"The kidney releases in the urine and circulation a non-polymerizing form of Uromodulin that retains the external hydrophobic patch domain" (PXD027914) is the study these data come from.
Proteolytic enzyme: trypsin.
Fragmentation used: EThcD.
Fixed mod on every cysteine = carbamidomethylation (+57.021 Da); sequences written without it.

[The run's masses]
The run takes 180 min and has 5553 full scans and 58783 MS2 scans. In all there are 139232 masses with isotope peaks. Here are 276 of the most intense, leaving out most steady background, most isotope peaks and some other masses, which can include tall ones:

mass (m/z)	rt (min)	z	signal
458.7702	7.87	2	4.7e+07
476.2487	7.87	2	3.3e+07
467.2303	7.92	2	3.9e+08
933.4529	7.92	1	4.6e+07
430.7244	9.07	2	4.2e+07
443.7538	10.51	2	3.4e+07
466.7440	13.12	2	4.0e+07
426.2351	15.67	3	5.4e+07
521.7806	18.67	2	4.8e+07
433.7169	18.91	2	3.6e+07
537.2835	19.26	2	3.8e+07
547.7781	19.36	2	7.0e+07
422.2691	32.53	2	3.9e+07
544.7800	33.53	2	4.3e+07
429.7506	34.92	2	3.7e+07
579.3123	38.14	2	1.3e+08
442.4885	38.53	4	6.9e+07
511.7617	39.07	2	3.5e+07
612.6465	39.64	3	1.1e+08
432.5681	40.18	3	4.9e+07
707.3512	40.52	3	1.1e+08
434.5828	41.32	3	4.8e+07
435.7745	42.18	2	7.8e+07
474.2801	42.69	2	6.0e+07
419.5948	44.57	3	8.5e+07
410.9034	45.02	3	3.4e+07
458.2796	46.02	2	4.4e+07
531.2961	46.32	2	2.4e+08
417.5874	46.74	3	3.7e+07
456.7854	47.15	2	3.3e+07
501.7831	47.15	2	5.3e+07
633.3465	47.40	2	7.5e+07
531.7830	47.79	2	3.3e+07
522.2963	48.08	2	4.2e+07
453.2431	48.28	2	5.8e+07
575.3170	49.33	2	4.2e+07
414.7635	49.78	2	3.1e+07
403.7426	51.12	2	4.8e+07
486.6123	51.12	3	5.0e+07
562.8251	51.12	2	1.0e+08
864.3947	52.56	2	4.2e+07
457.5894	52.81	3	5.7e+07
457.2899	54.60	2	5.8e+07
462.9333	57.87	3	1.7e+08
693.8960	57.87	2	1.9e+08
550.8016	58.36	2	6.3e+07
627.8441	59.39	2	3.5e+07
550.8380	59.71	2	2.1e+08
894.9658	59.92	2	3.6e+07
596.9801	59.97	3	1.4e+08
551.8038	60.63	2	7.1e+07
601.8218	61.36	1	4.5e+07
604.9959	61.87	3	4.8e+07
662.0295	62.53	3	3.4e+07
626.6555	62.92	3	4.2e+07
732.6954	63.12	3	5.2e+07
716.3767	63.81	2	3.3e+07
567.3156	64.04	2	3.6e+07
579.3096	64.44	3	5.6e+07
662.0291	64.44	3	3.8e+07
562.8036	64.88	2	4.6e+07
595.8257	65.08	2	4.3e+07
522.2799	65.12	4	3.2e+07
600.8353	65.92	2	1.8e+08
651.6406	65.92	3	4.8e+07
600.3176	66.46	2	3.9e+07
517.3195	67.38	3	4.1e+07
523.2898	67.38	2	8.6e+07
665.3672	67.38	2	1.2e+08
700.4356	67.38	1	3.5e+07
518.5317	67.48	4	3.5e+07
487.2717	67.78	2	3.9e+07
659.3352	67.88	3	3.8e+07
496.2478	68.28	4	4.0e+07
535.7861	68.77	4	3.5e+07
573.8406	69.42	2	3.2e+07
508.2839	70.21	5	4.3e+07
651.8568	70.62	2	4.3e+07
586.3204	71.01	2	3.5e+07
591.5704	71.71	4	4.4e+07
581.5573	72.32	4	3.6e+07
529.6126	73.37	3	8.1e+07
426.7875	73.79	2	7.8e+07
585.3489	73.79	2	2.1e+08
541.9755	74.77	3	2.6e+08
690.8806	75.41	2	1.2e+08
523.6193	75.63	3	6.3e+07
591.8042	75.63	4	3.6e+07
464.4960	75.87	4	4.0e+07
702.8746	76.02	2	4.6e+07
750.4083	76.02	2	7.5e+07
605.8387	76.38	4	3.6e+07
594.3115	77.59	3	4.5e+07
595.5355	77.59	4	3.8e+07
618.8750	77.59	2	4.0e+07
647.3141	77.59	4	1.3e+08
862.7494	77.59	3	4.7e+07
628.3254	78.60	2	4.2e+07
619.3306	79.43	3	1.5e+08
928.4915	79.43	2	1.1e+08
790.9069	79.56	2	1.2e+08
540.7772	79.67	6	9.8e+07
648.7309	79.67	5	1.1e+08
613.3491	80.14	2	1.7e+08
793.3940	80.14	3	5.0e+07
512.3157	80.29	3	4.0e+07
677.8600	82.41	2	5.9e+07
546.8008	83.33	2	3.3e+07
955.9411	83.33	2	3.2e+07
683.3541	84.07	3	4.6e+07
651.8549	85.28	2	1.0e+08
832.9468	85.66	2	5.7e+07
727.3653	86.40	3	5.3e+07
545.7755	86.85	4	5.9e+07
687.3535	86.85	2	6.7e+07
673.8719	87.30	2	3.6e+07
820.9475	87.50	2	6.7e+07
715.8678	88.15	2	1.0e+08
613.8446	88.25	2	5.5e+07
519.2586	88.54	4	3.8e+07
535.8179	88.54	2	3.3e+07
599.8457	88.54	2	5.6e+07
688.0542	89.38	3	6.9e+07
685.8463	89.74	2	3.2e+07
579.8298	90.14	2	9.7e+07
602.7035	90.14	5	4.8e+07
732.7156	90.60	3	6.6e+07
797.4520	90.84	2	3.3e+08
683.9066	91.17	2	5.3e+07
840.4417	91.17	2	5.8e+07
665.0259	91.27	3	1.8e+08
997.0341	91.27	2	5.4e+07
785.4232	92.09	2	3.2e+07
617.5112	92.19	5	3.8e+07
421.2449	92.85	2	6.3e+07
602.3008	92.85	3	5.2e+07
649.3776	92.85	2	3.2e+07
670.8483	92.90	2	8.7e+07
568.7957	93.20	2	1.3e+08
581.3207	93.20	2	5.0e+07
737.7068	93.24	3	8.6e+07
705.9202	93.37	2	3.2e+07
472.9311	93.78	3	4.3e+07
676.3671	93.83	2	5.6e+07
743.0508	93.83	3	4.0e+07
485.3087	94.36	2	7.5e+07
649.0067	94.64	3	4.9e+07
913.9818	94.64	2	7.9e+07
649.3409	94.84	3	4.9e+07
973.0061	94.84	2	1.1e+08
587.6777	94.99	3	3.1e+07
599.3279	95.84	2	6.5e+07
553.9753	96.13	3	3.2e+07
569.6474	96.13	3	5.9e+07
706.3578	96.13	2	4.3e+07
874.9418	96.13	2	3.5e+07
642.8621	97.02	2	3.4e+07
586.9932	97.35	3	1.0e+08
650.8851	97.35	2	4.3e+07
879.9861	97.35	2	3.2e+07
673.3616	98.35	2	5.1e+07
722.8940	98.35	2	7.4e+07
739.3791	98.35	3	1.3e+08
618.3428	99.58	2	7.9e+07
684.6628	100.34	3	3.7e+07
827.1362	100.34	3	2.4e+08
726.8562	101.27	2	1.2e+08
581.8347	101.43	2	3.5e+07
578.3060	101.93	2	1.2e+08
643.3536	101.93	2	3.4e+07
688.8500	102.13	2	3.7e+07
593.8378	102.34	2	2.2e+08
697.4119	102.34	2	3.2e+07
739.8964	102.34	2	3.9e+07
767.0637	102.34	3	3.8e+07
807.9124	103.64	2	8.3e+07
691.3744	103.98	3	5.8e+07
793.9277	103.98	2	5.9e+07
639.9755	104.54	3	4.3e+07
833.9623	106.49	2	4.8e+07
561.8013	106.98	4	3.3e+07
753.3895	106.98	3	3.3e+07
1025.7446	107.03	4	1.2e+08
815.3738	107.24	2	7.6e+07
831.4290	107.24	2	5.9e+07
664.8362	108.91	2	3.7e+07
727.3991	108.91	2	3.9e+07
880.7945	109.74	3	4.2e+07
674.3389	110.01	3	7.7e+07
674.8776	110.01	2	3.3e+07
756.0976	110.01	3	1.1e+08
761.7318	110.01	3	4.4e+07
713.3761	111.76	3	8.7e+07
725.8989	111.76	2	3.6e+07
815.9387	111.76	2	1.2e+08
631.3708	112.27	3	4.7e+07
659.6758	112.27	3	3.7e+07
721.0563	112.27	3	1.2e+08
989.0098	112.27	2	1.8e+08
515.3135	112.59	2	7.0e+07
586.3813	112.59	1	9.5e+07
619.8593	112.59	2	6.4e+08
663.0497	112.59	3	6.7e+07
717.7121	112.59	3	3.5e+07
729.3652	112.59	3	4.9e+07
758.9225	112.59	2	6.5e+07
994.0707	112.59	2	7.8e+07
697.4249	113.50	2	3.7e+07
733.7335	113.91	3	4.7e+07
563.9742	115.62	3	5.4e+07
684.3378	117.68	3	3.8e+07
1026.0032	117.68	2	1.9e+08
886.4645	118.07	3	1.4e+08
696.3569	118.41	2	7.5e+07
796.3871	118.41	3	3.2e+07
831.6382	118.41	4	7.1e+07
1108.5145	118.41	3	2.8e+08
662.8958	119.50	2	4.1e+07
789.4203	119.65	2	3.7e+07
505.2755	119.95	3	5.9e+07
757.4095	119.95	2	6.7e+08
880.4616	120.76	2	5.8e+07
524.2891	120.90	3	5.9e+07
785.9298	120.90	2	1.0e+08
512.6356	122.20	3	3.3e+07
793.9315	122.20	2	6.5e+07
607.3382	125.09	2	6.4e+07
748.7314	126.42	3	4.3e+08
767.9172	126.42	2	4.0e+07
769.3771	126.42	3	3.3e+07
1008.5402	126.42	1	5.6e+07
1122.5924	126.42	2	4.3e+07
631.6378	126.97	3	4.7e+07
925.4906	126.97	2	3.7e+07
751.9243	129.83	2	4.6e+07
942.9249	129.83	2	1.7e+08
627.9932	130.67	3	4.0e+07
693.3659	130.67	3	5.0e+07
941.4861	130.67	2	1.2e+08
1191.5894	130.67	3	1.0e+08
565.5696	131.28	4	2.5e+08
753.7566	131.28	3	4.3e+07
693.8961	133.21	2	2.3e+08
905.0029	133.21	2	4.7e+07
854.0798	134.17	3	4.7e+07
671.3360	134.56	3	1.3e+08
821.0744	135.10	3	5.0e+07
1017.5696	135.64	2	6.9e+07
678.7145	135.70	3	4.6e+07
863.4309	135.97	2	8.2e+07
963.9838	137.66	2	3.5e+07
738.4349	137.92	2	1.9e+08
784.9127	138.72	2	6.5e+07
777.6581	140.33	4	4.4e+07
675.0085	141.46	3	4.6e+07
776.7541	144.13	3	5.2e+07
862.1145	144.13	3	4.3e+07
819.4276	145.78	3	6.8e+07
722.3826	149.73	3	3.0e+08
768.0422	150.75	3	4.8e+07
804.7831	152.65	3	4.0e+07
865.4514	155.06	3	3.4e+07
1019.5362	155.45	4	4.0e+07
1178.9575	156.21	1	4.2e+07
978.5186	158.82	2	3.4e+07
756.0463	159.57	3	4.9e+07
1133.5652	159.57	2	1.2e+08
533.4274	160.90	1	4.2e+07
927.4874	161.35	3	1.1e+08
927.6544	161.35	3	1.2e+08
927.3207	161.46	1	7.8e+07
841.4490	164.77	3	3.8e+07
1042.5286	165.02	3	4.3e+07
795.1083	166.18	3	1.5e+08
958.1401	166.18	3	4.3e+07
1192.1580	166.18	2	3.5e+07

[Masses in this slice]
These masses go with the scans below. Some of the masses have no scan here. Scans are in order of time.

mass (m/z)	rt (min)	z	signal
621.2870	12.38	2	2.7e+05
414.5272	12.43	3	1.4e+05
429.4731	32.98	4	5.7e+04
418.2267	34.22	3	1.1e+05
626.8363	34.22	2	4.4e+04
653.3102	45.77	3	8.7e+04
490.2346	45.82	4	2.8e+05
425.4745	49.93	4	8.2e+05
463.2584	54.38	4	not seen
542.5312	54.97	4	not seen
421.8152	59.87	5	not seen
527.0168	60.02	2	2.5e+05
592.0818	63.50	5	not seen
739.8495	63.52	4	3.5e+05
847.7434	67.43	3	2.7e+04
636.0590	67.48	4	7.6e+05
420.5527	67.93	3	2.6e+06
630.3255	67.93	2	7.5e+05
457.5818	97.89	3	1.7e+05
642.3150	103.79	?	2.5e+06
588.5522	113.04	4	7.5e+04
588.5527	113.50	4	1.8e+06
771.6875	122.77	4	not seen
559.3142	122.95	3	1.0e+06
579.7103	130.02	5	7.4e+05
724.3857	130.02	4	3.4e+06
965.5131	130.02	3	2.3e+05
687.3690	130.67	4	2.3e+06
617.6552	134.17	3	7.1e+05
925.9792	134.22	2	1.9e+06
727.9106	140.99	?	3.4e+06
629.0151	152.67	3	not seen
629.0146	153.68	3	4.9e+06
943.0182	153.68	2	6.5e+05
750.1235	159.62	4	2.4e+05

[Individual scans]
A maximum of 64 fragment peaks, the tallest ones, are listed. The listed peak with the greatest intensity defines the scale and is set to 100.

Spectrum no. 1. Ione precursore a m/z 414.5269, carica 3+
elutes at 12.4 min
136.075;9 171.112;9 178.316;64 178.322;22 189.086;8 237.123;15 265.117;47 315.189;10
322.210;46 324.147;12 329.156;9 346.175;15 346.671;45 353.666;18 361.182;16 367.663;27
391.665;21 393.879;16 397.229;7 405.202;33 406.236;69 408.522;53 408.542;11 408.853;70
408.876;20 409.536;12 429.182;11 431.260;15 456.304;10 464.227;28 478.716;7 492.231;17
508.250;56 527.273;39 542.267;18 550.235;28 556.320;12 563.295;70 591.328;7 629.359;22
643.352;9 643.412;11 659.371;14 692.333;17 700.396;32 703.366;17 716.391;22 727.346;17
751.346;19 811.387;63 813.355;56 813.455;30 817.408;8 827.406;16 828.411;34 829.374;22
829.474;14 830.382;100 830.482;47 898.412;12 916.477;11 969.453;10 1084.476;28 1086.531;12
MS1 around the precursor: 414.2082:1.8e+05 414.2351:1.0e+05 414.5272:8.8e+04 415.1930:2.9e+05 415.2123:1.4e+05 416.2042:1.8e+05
Annotation: 324.147 = b6++, 346.671 = y6++, 361.182 = y3, 367.663 = b7++, 408.522 = precursor-H2O+++, 408.853 = precursor-NH3+++, 492.231 = z4, 508.250 = y4, 550.235 = b5, 692.333 = y6, 751.346 = c7, 898.412 = c8, 969.453 = c9, 1084.476 = c10
Peptide: HNPSNPSFADR - very high

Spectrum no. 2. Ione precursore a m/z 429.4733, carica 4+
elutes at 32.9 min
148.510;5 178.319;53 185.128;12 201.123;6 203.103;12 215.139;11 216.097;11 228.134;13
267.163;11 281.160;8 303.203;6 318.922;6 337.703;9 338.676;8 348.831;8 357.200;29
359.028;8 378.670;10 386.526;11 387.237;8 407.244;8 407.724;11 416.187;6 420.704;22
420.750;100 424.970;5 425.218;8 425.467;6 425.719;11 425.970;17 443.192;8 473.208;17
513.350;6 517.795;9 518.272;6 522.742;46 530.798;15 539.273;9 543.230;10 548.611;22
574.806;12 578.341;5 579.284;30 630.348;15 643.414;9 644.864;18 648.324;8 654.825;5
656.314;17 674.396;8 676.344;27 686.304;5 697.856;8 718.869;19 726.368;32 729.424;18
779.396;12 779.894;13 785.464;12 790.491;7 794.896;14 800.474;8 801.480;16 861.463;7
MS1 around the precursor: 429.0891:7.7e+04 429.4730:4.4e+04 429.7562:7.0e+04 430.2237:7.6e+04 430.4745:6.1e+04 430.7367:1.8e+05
Annotation: 201.123 = b2, 338.676 = y12++++, 424.970 = precursor-H2O++++, 425.218 = precursor-NH3++++, 425.467 = precursor-NH3++++ iso1, 425.719 = precursor-NH3++++ iso2, 425.970 = precursor-NH3++++ iso3, 518.272 = c4, 539.273 = y14+++, 578.341 = y5-NH3, 676.344 = y12++, 779.396 = c14++, 779.894 = c14++ iso1
Peptide: VTYHNM(ox)TSGIVALHR - high

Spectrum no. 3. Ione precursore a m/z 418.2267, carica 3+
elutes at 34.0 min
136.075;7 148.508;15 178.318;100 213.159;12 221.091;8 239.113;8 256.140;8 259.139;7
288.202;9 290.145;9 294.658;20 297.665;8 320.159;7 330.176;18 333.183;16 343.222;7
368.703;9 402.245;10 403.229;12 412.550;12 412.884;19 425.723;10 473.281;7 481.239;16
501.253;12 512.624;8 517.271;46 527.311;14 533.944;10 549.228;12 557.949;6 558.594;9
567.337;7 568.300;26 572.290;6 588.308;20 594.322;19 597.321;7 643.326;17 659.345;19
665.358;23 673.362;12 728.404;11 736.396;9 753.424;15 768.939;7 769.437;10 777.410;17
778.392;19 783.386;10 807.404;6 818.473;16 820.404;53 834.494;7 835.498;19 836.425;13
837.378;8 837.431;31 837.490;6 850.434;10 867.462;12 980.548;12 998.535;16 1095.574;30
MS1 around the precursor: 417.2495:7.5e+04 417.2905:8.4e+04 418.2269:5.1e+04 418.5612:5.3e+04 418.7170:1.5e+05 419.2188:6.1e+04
Annotation: 239.113 = b2, 256.140 = c2, 259.139 = y4++, 290.145 = y2, 294.658 = y5++, 297.665 = b5++, 330.176 = y6++, 333.183 = b6++, 368.703 = b7++, 403.229 = y3, 412.550 = precursor-NH3+++, 425.723 = b8++, 481.239 = b4, 501.253 = z4, 517.271 = y4, 568.300 = z10++, 572.290 = z5, 588.308 = y5, 594.322 = b5, 643.326 = z6, 659.345 = y6, 665.358 = b6, 736.396 = b7, 753.424 = c7, 850.434 = b8, 867.462 = c8, 980.548 = c9, 998.535 = z9, 1095.574 = c10
Peptide: THEIIAANLDR - very high

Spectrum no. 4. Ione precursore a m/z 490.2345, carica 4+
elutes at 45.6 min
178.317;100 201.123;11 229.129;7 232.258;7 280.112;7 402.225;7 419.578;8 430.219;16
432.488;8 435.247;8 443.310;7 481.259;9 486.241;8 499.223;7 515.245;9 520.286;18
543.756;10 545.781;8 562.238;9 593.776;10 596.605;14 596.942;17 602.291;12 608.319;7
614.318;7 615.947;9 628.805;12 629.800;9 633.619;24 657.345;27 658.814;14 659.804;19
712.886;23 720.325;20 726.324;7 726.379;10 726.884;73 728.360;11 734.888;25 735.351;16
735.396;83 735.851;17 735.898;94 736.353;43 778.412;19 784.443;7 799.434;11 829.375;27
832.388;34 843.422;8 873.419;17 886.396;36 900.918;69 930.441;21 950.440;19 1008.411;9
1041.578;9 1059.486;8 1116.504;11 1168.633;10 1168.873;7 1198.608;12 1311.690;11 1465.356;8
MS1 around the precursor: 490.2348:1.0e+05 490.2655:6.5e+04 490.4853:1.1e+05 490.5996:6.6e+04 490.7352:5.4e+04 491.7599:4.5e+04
Annotation: 515.245 = z9++, 520.286 = c5, 543.756 = z10++, 593.776 = y11-NH3++, 596.605 = y16+++, 596.942 = y16+++ iso1, 602.291 = y11++, 657.345 = c6, 658.814 = c13++, 659.804 = y12++, 720.325 = z13++, 829.375 = z15++, 832.388 = c16++, 843.422 = z7, 873.419 = c8, 886.396 = z16++, 900.918 = c17++, 930.441 = c9, 1059.486 = c10, 1116.504 = c11
Peptide: LGNFAHDTGEGSISPYHR - very high

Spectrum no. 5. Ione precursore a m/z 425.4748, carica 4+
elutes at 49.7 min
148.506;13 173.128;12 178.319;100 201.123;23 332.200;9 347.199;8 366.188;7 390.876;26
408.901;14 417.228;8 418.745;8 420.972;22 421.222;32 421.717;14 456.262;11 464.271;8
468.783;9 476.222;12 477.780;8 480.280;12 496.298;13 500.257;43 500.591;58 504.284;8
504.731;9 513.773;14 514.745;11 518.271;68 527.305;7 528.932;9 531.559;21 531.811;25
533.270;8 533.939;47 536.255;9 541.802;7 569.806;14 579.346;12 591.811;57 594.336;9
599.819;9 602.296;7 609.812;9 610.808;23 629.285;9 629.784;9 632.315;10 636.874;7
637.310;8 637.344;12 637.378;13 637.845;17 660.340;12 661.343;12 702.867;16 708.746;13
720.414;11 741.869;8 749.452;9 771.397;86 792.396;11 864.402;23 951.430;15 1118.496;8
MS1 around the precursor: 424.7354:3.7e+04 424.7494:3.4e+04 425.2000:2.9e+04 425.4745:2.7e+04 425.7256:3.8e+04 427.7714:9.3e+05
Relative to scan 2, this peptide measures about 15.99 Da lighter. The peaks in common include that scan's b2 and c4. Moved by the same mass, divided by the ion's charge: scan 2's c14++ to 771.397, y14+++ to 533.939.
Annotation: 173.128 = a2, 201.123 = b2, 418.745 = z8++, 420.972 = precursor-H2O++++, 421.222 = precursor-H2O++++ iso1, 476.222 = c8++, 480.280 = z4, 496.298 = y4, 500.257 = y13+++, 500.591 = y13+++ iso1, 504.731 = c9++, 518.271 = c4, 533.939 = y14+++, 579.346 = z5, 591.811 = z11++, 599.819 = y11++, 602.296 = b11++, 610.808 = c11++, 632.315 = c5, 660.340 = z12++, 702.867 = c13++, 741.869 = z13++, 749.452 = z7, 771.397 = c14++, 792.396 = z14++, 864.402 = c7, 951.430 = c8
Peptide: VTYHNMTSGIVALHR - very high

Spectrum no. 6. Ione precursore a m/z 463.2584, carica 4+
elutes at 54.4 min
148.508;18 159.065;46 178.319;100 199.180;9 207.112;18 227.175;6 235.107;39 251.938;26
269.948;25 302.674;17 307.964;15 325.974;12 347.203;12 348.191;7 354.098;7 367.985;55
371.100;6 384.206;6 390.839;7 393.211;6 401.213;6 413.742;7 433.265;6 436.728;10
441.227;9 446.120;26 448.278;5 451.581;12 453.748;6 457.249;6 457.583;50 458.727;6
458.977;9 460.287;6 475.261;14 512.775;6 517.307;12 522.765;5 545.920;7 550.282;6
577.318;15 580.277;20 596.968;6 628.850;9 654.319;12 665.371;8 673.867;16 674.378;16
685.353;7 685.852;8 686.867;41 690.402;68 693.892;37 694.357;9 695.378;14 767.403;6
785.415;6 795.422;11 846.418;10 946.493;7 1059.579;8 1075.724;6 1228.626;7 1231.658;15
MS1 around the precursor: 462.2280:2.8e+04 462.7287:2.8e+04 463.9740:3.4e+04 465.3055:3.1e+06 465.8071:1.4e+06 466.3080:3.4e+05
Annotation: no assignments
Peptide: not identified

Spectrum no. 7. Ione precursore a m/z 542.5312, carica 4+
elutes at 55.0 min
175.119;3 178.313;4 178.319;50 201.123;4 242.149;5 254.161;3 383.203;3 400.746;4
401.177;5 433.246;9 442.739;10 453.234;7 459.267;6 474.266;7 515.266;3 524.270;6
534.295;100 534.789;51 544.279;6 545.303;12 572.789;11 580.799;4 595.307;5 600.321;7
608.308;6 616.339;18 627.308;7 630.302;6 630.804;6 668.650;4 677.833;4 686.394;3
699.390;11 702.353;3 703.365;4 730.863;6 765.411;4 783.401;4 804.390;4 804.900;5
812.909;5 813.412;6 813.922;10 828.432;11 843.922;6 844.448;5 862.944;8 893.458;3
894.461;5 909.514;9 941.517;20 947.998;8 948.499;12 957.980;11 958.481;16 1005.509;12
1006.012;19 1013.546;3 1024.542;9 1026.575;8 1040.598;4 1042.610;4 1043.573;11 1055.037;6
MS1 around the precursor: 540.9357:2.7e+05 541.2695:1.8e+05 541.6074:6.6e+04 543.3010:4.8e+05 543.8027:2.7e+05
Annotation: 175.119 = y1, 254.161 = c2, 383.203 = c3, 524.270 = b15+++, 544.279 = z10++, 572.789 = z11++, 580.799 = y11++, 630.302 = z12++, 630.804 = z12++ iso1, 702.353 = c13++, 765.411 = z7, 843.922 = z16++, 862.944 = c16++, 893.458 = z17++, 909.514 = c8, 947.998 = c18++, 948.499 = c18++ iso1, 957.980 = z18++, 958.481 = y9-NH3, 1005.509 = c19++, 1006.012 = c19++ iso1, 1024.542 = c9
Peptide: HVEVQVLSDGQGHAIHLGDR - very high
Probable second peptide in the scan: QLEVAADALR, 2+, precursor 543.30. Ions: 242.149 = b2, 474.266 = y4, 545.303 = y5, 616.339 = y6, 844.448 = y8

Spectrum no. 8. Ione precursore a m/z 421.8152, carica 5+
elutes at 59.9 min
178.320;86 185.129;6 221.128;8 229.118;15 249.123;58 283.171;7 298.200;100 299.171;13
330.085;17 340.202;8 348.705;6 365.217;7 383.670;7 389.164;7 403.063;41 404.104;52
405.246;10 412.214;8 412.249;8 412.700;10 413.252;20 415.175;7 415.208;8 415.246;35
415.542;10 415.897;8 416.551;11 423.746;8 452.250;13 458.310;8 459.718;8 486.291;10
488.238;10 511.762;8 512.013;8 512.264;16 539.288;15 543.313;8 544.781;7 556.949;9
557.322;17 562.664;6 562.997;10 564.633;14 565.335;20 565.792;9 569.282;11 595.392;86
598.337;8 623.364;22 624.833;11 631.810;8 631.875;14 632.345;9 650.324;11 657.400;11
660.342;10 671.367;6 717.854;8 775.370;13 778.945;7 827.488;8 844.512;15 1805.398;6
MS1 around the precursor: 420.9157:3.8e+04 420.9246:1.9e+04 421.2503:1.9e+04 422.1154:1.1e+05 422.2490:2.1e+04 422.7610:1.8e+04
Annotation: 383.670 = c6++, 415.175 = c3, 459.718 = y7++, 488.238 = b8++, 544.781 = b9++, 557.322 = z4, 564.633 = z14+++, 565.792 = y9++, 569.282 = c14+++, 660.342 = c11++, 717.854 = c12++, 775.370 = c13++
Peptide: MEHVDHILIVDDDREIR - moderate

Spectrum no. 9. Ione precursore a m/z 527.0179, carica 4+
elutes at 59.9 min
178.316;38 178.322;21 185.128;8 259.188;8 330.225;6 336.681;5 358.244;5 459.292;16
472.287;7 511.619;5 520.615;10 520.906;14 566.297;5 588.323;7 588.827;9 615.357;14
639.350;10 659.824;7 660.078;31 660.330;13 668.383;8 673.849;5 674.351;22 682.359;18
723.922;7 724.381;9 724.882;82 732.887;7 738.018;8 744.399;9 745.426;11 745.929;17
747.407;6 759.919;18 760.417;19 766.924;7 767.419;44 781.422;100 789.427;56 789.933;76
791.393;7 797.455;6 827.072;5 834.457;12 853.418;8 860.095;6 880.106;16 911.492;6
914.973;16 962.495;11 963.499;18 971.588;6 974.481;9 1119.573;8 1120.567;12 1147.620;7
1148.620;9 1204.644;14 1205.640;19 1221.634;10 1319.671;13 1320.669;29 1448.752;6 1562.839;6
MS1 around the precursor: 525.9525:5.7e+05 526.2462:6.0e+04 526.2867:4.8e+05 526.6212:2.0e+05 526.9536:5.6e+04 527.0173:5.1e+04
Annotation: 336.681 = z5++, 660.330 = c11++, 747.407 = y12++, 853.418 = c14++, 914.973 = z15++, 974.481 = c16++, 1204.644 = c10, 1205.640 = c10 iso1, 1319.671 = c11
Peptide: MEHVDHILIVDDDREIR - very low

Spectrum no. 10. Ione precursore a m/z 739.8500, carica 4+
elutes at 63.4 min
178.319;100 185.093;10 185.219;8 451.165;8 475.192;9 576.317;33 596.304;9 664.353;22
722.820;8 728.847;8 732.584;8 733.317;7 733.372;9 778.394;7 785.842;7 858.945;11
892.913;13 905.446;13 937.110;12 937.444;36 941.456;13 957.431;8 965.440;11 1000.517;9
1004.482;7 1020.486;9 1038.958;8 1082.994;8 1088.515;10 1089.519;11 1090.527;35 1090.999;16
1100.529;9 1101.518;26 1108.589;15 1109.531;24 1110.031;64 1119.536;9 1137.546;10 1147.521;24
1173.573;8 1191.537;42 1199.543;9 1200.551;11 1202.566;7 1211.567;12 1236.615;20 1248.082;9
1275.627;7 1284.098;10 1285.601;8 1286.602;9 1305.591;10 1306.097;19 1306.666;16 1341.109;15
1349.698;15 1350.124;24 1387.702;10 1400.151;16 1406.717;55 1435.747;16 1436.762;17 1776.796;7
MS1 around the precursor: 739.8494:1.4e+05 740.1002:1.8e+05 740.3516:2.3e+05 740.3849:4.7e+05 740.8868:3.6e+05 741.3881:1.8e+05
Annotation: 576.317 = c5, 664.353 = z5, 778.394 = z6, 785.842 = z13++, 892.913 = z15++, 937.110 = z24+++, 937.444 = z24+++ iso1, 957.431 = z16++, 965.440 = y16++, 1038.958 = z17++, 1147.521 = c20++, 1173.573 = c10, 1191.537 = z20++, 1199.543 = y20++, 1211.567 = c21++, 1248.082 = z21++, 1305.591 = z22++, 1306.097 = z22++ iso1, 1341.109 = b23++, 1387.702 = c12, 1400.151 = c24++
Peptide: MKADIHPAYETIQVTCSCGNKFETR - very high

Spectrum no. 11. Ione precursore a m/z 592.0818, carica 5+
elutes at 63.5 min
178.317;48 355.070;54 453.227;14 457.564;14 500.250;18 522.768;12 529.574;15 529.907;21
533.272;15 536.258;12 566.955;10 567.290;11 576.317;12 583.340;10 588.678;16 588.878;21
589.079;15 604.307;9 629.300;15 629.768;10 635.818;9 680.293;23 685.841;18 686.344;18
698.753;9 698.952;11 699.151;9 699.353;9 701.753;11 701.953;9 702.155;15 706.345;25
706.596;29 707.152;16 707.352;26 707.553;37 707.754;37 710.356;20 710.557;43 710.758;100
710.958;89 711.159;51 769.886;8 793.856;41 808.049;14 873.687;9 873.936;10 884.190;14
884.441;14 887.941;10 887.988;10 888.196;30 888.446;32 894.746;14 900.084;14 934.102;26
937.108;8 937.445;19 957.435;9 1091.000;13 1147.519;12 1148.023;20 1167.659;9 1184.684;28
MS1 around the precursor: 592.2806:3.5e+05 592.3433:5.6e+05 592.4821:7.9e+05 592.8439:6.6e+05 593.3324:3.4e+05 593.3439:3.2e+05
The same neutral mass as scan 10, at another charge and at about the same time. Shared peaks include that scan's c5, c20++, z16++ and z24+++.
Annotation: 457.564 = b12+++, 500.250 = b13+++, 522.768 = c9++, 529.574 = y13+++, 529.907 = y13+++ iso1, 533.272 = b14+++, 536.258 = z4, 566.955 = b15+++, 567.290 = b15+++ iso1, 576.317 = c5, 588.678 = precursor-NH3^5, 588.878 = precursor-NH3^5 iso1, 589.079 = precursor-NH3^5 iso2, 629.300 = b11++, 629.768 = y10++, 680.293 = y11++, 685.841 = b12++, 686.344 = b12++ iso1, 793.856 = y13++, 808.049 = c21+++, 900.084 = c23+++, 937.108 = z24+++, 937.445 = z24+++ iso1, 957.435 = z16++, 1147.519 = c20++, 1148.023 = c20++ iso1
Peptide: MKADIHPAYETIQVTCSCGNKFETR - high

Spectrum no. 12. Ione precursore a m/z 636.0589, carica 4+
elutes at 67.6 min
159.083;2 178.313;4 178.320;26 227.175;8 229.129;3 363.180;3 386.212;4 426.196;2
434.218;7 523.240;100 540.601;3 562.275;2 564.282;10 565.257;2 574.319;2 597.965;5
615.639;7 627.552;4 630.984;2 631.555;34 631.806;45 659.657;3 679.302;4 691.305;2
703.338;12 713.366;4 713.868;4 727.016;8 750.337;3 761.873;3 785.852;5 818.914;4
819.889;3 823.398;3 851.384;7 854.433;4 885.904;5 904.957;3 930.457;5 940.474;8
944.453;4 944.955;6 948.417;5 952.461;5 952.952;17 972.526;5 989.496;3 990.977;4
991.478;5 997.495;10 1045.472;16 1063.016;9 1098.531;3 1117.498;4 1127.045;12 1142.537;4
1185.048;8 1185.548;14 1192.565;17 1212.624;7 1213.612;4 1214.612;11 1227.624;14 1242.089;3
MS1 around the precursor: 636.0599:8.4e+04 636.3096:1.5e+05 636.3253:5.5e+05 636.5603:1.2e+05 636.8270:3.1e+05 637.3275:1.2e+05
Annotation: 227.175 = LI internal, 363.180 = y3, 386.212 = b6++, 426.196 = y8++, 434.218 = y4, 540.601 = b15+++, 562.275 = c4, 564.282 = b16+++, 565.257 = y5, 597.965 = b17+++, 631.555 = precursor-H2O++++, 631.806 = precursor-NH3++++, 659.657 = b19+++, 679.302 = y6, 703.338 = b20+++, 713.366 = c13++, 713.868 = c13++ iso1, 727.016 = b21+++, 750.337 = y7, 761.873 = b14++, 785.852 = z16++, 818.914 = c15++, 851.384 = y8, 854.433 = c16++, 885.904 = y18++, 904.957 = c17++, 940.474 = c18++, 972.526 = c8, 990.977 = z20++, 991.478 = z20++ iso1, 997.495 = c19++, 1063.016 = c20++, 1098.531 = c21++, 1117.498 = z11, 1127.045 = c22++, 1185.048 = z23++, 1185.548 = z23++ iso1, 1192.565 = c23++
Peptide: RDICLIPSSAHGTNPATANMAGMR - very high

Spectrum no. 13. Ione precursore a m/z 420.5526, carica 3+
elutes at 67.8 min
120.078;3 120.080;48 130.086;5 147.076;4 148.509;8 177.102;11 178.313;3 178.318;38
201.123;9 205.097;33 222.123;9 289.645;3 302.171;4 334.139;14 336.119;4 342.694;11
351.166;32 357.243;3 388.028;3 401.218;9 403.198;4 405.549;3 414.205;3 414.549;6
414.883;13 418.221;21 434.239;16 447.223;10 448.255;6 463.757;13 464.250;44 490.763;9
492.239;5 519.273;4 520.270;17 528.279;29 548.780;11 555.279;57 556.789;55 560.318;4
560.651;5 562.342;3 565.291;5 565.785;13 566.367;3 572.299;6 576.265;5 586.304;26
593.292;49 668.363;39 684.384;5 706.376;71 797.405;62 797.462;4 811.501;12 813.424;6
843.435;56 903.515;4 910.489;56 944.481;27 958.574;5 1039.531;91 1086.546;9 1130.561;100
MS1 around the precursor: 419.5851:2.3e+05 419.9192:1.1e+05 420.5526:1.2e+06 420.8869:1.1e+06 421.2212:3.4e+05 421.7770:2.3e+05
Annotation: 120.080 = imm(F), 130.086 = y1-NH3, 177.102 = a2, 205.097 = b2, 222.123 = c2, 334.139 = b3, 342.694 = y5++, 351.166 = c3, 414.549 = precursor-H2O+++, 418.221 = z3, 434.239 = y3, 447.223 = b4, 463.757 = y7++, 464.250 = c4, 519.273 = y8-H2O++, 520.270 = z8++, 528.279 = y8++, 548.780 = z9++, 555.279 = z4, 556.789 = y9++, 565.785 = c9++, 576.265 = b5, 593.292 = c5, 668.363 = z5, 684.384 = y5, 706.376 = c6, 797.405 = z6, 813.424 = y6, 843.435 = c7, 910.489 = z7, 944.481 = c8, 1039.531 = z8, 1130.561 = c9
Peptide: FGELEIHTWK - very high

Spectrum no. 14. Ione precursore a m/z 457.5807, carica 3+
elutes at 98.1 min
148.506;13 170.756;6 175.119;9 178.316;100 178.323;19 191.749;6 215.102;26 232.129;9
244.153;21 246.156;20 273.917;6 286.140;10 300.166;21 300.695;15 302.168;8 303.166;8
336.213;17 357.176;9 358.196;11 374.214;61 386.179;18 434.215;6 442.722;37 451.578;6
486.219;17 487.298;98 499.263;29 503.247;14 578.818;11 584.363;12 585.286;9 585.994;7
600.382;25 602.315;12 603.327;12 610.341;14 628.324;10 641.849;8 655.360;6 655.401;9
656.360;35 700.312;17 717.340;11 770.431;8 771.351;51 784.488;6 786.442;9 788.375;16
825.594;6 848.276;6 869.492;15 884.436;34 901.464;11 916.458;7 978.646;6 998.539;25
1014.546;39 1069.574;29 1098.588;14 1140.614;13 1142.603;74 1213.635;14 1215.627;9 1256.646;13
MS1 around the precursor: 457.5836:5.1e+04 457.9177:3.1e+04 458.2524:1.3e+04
Annotation: 175.119 = y1, 215.102 = b2, 232.129 = c2, 244.153 = y4++, 246.156 = y2, 286.140 = b3, 300.695 = y5++, 303.166 = c3, 336.213 = y6++, 357.176 = b4, 358.196 = z3, 374.214 = y3, 451.578 = precursor-H2O+++, 486.219 = b5, 487.298 = y4, 499.263 = y9-NH3++, 503.247 = c5, 578.818 = y11++, 584.363 = z5, 585.286 = b6, 600.382 = y5, 602.315 = c6, 628.324 = z12++, 655.401 = z6, 700.312 = b7, 717.340 = c7, 770.431 = z7, 771.351 = b8, 786.442 = y7, 788.375 = c8, 869.492 = z8, 884.436 = b9, 901.464 = c9, 998.539 = z9, 1069.574 = z10, 1140.614 = z11, 1142.603 = c11, 1213.635 = c12, 1256.646 = z12+H
Peptide: VDAAEVDALIQAR - very high

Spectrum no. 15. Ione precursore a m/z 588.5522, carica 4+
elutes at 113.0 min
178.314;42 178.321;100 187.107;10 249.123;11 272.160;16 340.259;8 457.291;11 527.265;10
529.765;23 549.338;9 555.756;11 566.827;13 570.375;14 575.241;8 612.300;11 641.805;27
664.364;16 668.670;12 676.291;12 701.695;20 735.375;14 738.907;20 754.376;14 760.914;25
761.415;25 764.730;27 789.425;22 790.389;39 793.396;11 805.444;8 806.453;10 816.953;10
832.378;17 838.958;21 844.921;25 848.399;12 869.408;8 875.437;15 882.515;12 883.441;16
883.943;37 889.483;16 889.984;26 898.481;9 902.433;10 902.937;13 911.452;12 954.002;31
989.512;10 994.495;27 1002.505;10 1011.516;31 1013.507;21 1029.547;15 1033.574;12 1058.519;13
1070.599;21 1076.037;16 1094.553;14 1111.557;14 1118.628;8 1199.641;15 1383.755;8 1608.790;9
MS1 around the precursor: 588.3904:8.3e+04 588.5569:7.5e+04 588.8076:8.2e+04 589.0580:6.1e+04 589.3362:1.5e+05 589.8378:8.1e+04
Annotation: 249.123 = b2, 272.160 = TVA internal, 549.338 = c5, 575.241 = z5, 641.805 = z12++, 664.364 = c6, 668.670 = y19+++, 676.291 = z6, 701.695 = y20+++, 735.375 = y21+++, 760.914 = c14++, 761.415 = c14++ iso1, 789.425 = c15++, 832.378 = z8, 838.958 = c16++, 844.921 = z16++, 848.399 = y8, 889.483 = c17++, 889.984 = c17++ iso1, 902.433 = z17++, 902.937 = z17++ iso1, 954.002 = c18++, 994.495 = z19++, 1002.505 = y19++, 1011.516 = c19++, 1058.519 = b20-H2O++, 1070.599 = c10, 1076.037 = c20++, 1094.553 = z21++, 1111.557 = c21++, 1199.641 = c11, 1383.755 = c13
Peptide: FTVALDVIGHELAHGVTEDEAK - very high

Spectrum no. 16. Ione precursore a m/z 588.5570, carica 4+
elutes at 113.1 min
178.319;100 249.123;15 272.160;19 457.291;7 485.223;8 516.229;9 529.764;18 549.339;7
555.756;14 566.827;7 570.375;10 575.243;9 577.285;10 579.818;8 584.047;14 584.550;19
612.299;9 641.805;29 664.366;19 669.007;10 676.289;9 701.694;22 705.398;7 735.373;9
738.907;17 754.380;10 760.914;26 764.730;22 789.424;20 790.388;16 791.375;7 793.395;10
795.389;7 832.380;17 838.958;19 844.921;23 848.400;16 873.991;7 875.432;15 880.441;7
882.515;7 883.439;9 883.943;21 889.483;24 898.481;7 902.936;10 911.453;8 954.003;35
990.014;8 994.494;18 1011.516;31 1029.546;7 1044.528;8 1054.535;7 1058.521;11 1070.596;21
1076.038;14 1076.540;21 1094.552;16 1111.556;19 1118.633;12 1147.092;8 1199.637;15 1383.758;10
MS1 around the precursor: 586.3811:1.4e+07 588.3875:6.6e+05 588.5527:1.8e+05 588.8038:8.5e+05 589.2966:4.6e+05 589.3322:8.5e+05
The same precursor as scan 15 and at about the same time. Recurring here: scan 15's y21+++, z5, z6, z8, z12++, z16++, z19++ and z21++.
Annotation: 249.123 = b2, 272.160 = TVA internal, 485.223 = z9++, 549.339 = c5, 575.243 = z5, 577.285 = z11++, 584.047 = precursor-H2O++++, 641.805 = z12++, 664.366 = c6, 669.007 = b19+++, 676.289 = z6, 701.694 = y20+++, 735.373 = y21+++, 760.914 = c14++, 789.424 = c15++, 791.375 = y7, 795.389 = z15++, 832.380 = z8, 838.958 = c16++, 844.921 = z16++, 848.400 = y8, 889.483 = c17++, 954.003 = c18++, 994.494 = z19++, 1011.516 = c19++, 1058.521 = b20-H2O++, 1070.596 = c10, 1076.038 = c20++, 1076.540 = c20++ iso1, 1094.552 = z21++, 1111.556 = c21++, 1199.637 = c11, 1383.758 = c13
Peptide: FTVALDVIGHELAHGVTEDEAK - high

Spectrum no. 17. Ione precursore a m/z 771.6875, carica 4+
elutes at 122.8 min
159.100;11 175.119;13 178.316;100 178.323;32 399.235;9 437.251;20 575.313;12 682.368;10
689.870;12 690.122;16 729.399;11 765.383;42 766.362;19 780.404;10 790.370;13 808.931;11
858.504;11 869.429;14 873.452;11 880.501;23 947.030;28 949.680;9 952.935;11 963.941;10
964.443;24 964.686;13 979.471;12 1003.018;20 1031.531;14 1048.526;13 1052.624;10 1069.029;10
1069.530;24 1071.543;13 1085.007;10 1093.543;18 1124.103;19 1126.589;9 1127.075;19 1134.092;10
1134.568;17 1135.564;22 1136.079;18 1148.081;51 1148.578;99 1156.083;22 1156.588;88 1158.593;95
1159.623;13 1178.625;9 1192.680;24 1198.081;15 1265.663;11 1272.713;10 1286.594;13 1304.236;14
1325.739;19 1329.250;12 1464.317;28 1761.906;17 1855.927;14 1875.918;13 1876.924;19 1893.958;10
Annotation: 159.100 = z1, 175.119 = y1, 575.313 = b6, 729.399 = y19+++, 880.501 = z16++, 947.030 = c17++, 1052.624 = c10, 1124.103 = c20++, 1159.623 = c21++, 1192.680 = z11, 1272.713 = c23++, 1325.739 = c12, 1329.250 = c24++
Peptide: TAAFALPILHCIDPAKREPQALILAPTR - high

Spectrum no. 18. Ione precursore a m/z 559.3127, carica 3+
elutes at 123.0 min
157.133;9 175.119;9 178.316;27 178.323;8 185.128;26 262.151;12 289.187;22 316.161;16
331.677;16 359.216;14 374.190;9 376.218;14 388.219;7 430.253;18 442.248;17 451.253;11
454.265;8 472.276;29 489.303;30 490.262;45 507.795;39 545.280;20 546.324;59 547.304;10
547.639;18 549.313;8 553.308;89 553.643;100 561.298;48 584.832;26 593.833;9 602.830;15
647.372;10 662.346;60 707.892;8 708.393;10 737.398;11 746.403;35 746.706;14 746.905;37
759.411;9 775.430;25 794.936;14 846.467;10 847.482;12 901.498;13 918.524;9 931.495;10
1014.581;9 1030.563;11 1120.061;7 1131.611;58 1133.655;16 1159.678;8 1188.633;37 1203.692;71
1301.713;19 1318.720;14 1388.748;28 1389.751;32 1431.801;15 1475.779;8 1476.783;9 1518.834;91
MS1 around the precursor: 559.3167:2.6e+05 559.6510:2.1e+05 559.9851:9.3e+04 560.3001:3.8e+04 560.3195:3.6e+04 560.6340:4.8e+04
Annotation: 157.133 = a2, 175.119 = y1, 185.128 = b2, 262.151 = y2, 289.187 = c3, 331.677 = y6++, 359.216 = z3, 376.218 = c4, 388.219 = y7++, 454.265 = b5-H2O, 472.276 = b5, 489.303 = c5, 490.262 = y4, 545.280 = z5, 546.324 = c6, 553.308 = precursor-H2O+++, 553.643 = precursor-H2O+++ iso1, 561.298 = y5, 602.830 = y12++, 647.372 = c7, 662.346 = y6, 737.398 = y15-H2O++, 746.403 = y15++, 746.905 = y15++ iso1, 759.411 = z7, 775.430 = y7, 794.936 = z16++, 846.467 = y8, 847.482 = c9, 901.498 = b10, 918.524 = c10, 931.495 = z9, 1014.581 = b11, 1030.563 = z10, 1131.611 = z11, 1188.633 = z12, 1203.692 = c13, 1318.720 = c14, 1388.748 = z14, 1389.751 = z14+H, 1431.801 = c15, 1475.779 = z15, 1476.783 = z15+H, 1518.834 = c16
Peptide: ALSSLGTVTALTADLSR - very high

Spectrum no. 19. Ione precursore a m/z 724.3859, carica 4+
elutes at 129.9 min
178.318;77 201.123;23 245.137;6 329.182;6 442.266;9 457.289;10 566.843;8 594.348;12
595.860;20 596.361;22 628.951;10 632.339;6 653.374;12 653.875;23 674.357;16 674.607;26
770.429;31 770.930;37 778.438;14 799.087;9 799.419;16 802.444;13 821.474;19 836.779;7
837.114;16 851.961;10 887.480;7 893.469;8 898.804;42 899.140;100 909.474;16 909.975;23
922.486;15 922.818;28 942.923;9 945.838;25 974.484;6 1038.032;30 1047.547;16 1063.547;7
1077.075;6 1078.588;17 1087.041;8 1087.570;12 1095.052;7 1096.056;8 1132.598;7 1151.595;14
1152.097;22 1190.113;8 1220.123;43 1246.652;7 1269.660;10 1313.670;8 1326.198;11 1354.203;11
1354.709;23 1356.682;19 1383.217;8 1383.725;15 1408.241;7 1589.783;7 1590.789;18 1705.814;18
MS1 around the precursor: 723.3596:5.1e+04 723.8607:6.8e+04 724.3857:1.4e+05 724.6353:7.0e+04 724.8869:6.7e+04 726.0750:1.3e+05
Annotation: 201.123 = b2, 245.137 = z3, 457.289 = z5, 594.348 = z6, 595.860 = z11++, 596.361 = z11++ iso1, 632.339 = c5, 653.374 = z12++, 674.357 = y23++++, 674.607 = y23++++ iso1, 770.429 = z14++, 770.930 = z14++ iso1, 778.438 = y14++, 799.087 = y21+++, 799.419 = y21+++ iso1, 802.444 = c7, 821.474 = z8, 836.779 = y22+++, 837.114 = y22+++ iso1, 851.961 = z15++, 893.469 = z23+++, 898.804 = y23+++, 899.140 = y23+++ iso1, 909.474 = z16++, 909.975 = z16++ iso1, 922.486 = c24+++, 922.818 = c24+++ iso1, 1038.032 = c17++, 1047.547 = z18++, 1078.588 = c9, 1095.052 = c18++, 1132.598 = z20++, 1151.595 = c19++, 1152.097 = c19++ iso1, 1190.113 = z21++, 1220.123 = c20++, 1246.652 = z22++, 1269.660 = c21++, 1326.198 = c22++, 1354.709 = c23++, 1356.682 = c11, 1383.217 = c24++, 1383.725 = c24++ iso1, 1589.783 = c13-H, 1590.789 = c13, 1705.814 = c14
Peptide: SIWLDLGYIDYHPDQIKNLHVIGGK - very high

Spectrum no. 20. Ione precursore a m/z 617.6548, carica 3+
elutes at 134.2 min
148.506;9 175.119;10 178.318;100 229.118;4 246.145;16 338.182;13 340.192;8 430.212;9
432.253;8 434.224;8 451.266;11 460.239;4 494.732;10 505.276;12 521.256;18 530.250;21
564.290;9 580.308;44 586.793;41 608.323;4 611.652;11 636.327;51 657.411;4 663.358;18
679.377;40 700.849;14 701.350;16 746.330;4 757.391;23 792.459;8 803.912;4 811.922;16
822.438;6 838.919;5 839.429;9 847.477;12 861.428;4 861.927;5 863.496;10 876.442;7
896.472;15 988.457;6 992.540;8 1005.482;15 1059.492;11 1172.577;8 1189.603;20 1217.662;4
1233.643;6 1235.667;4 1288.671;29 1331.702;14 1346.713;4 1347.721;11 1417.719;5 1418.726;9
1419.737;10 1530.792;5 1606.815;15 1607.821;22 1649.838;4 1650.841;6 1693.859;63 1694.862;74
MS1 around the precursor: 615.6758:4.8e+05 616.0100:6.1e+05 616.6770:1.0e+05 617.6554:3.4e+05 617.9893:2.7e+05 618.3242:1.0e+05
Annotation: 175.119 = y1, 229.118 = b2, 246.145 = c2, 338.182 = y2, 340.192 = y5++, 432.253 = y7++, 434.224 = c4, 451.266 = y3, 521.256 = c5, 564.290 = z4, 580.308 = y4, 611.652 = precursor-H2O+++, 663.358 = z5, 679.377 = y5, 746.330 = b7, 792.459 = y6, 803.912 = z14++, 811.922 = y14++, 847.477 = z7, 861.428 = z15++, 861.927 = z15++ iso1, 863.496 = y7, 876.442 = c8, 988.457 = b9, 992.540 = y8, 1005.482 = c9, 1059.492 = b10, 1172.577 = b11, 1189.603 = c11, 1217.662 = z10, 1288.671 = c12, 1331.702 = z11, 1347.721 = y11, 1417.719 = c13, 1418.726 = z12, 1419.737 = z12+H, 1530.792 = c14, 1606.815 = z14, 1607.821 = z14+H, 1693.859 = c15, 1694.862 = c15 iso1
Peptide: IDSTSNQLEALVEIYR - very high

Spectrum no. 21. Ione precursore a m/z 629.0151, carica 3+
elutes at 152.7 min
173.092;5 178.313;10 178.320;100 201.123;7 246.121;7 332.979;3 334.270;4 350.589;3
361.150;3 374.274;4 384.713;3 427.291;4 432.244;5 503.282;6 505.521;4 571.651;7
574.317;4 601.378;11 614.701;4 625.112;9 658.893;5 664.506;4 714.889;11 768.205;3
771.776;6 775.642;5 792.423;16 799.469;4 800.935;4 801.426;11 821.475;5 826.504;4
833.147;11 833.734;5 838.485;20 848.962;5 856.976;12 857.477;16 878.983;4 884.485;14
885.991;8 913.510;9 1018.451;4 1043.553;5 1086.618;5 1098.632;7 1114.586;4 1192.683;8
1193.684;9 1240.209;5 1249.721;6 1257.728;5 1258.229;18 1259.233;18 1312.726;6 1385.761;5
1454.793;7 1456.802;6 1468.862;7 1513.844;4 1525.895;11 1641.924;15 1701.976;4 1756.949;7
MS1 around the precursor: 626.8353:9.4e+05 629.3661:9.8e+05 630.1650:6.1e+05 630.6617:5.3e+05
Annotation: 173.092 = b2, 246.121 = z2, 361.150 = z3, 432.244 = c4, 503.282 = c5, 571.651 = y17+++, 574.317 = c6, 792.423 = z16++, 801.426 = z8, 848.962 = z17++, 856.976 = y17++, 857.477 = y17++ iso1, 884.485 = z18++, 1043.553 = z10, 1114.586 = z11, 1312.726 = z13, 1454.793 = z15, 1468.862 = c15, 1525.895 = c16
Peptide: TAIEAAVVALEAAIKGDDK - very high

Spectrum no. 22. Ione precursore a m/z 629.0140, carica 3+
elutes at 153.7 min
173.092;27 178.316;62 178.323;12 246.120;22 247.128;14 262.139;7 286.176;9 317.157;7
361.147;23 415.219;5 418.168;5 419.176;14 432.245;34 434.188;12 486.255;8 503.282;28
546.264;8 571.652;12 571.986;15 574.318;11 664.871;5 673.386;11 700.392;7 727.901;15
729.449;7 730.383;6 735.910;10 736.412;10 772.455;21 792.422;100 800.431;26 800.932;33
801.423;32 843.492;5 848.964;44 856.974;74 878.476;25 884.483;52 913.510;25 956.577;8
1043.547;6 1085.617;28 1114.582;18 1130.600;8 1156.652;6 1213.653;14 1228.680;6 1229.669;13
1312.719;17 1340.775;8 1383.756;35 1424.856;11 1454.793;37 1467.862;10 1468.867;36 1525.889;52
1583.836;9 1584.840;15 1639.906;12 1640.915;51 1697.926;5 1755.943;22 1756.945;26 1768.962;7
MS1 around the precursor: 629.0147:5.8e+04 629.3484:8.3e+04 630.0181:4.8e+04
Same precursor as scan 21. The peaks in common include scan 21's z8, z10, z11, z13, z15, z16++, z17++ and z18++.
Annotation: 173.092 = b2, 246.120 = z2, 247.128 = z2+H, 262.139 = y2, 286.176 = b3, 361.147 = z3, 415.219 = b4, 418.168 = z4, 419.176 = z4+H, 432.245 = c4, 434.188 = y4, 486.255 = b5, 503.282 = c5, 546.264 = z5, 571.652 = y17+++, 571.986 = y17+++ iso1, 574.318 = c6, 664.871 = y13++, 673.386 = c7, 700.392 = y14++, 727.901 = z15++, 730.383 = z7, 735.910 = y15++, 736.412 = y15++ iso1, 772.455 = c8, 792.422 = z16++, 800.431 = y16++, 800.932 = y16++ iso1, 801.423 = z8, 843.492 = c9, 848.964 = z17++, 856.974 = y17++, 878.476 = c18++, 884.483 = z18++, 956.577 = c10, 1043.547 = z10, 1085.617 = c11, 1114.582 = z11, 1130.600 = y11, 1156.652 = c12, 1213.653 = z12, 1229.669 = y12, 1312.719 = z13, 1340.775 = c14, 1383.756 = z14, 1454.793 = z15, 1467.862 = c15-H, 1468.867 = c15, 1525.889 = c16, 1583.836 = z16, 1584.840 = z16+H, 1639.906 = c17-H, 1640.915 = c17, 1697.926 = z17+H, 1755.943 = c18, 1756.945 = c18 iso1, 1768.962 = z18+H
Peptide: TAIEAAVVALEAAIKGDDK - very high

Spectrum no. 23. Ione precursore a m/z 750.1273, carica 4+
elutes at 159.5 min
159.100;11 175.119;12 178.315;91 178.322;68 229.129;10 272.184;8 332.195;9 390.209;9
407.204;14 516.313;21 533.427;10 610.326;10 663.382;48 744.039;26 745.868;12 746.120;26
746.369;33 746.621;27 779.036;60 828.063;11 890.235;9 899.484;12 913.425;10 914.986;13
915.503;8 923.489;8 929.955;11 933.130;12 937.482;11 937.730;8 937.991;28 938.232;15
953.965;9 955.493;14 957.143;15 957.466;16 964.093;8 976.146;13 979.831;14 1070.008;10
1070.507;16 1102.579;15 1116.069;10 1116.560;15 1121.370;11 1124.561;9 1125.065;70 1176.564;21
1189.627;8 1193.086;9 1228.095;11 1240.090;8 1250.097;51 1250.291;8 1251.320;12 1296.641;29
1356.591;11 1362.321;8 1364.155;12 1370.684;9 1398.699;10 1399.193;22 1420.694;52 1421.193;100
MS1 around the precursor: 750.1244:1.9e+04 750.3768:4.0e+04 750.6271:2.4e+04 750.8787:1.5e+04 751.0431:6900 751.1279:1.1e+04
Annotation: 159.100 = z1, 175.119 = y1, 272.184 = z2, 332.195 = y5++, 407.204 = c5, 516.313 = y4, 663.382 = y5, 745.868 = precursor-NH3++++, 746.120 = precursor-NH3++++ iso1, 746.369 = precursor-NH3++++ iso2, 746.621 = precursor-NH3++++ iso3, 779.036 = b21+++, 828.063 = b22+++, 913.425 = c16++, 1070.008 = c19++, 1070.507 = c19++ iso1, 1176.564 = c21++, 1250.097 = c22++, 1296.641 = z21++, 1364.155 = c24++, 1398.699 = z23++, 1399.193 = z23++ iso1, 1420.694 = c25++, 1421.193 = c25++ iso1
Peptide: GGAGFLQLHELVECCHIAENVFDILR - high

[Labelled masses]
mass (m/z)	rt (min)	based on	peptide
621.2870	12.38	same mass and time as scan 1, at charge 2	HNPSNPSFADR
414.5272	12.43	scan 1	HNPSNPSFADR
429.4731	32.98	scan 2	VTYHNM(ox)TSGIVALHR
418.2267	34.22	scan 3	THEIIAANLDR
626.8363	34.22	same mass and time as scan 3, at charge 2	THEIIAANLDR
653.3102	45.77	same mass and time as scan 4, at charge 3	LGNFAHDTGEGSISPYHR
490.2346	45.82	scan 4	LGNFAHDTGEGSISPYHR
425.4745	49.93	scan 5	VTYHNMTSGIVALHR
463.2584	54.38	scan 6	unknown
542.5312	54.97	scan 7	HVEVQVLSDGQGHAIHLGDR
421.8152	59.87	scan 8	MEHVDHILIVDDDREIR (uncertain)
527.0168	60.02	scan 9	MEHVDHILIVDDDREIR (only a guess)
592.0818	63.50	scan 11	MKADIHPAYETIQVTCSCGNKFETR
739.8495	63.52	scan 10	MKADIHPAYETIQVTCSCGNKFETR
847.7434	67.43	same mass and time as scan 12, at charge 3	RDICLIPSSAHGTNPATANMAGMR
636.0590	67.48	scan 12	RDICLIPSSAHGTNPATANMAGMR
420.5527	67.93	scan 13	FGELEIHTWK
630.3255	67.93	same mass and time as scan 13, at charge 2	FGELEIHTWK
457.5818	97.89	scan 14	VDAAEVDALIQAR
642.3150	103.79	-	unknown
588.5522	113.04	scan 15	FTVALDVIGHELAHGVTEDEAK
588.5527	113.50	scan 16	FTVALDVIGHELAHGVTEDEAK
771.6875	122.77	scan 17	TAAFALPILHCIDPAKREPQALILAPTR
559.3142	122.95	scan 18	ALSSLGTVTALTADLSR
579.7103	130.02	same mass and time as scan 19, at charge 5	SIWLDLGYIDYHPDQIKNLHVIGGK
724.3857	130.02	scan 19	SIWLDLGYIDYHPDQIKNLHVIGGK
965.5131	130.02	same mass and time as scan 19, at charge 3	SIWLDLGYIDYHPDQIKNLHVIGGK
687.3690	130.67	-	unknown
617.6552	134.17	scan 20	IDSTSNQLEALVEIYR
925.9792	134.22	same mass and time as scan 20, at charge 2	IDSTSNQLEALVEIYR
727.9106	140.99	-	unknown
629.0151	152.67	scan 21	TAIEAAVVALEAAIKGDDK
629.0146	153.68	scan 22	TAIEAAVVALEAAIKGDDK
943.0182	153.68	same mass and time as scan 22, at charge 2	TAIEAAVVALEAAIKGDDK
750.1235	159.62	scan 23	GGAGFLQLHELVECCHIAENVFDILR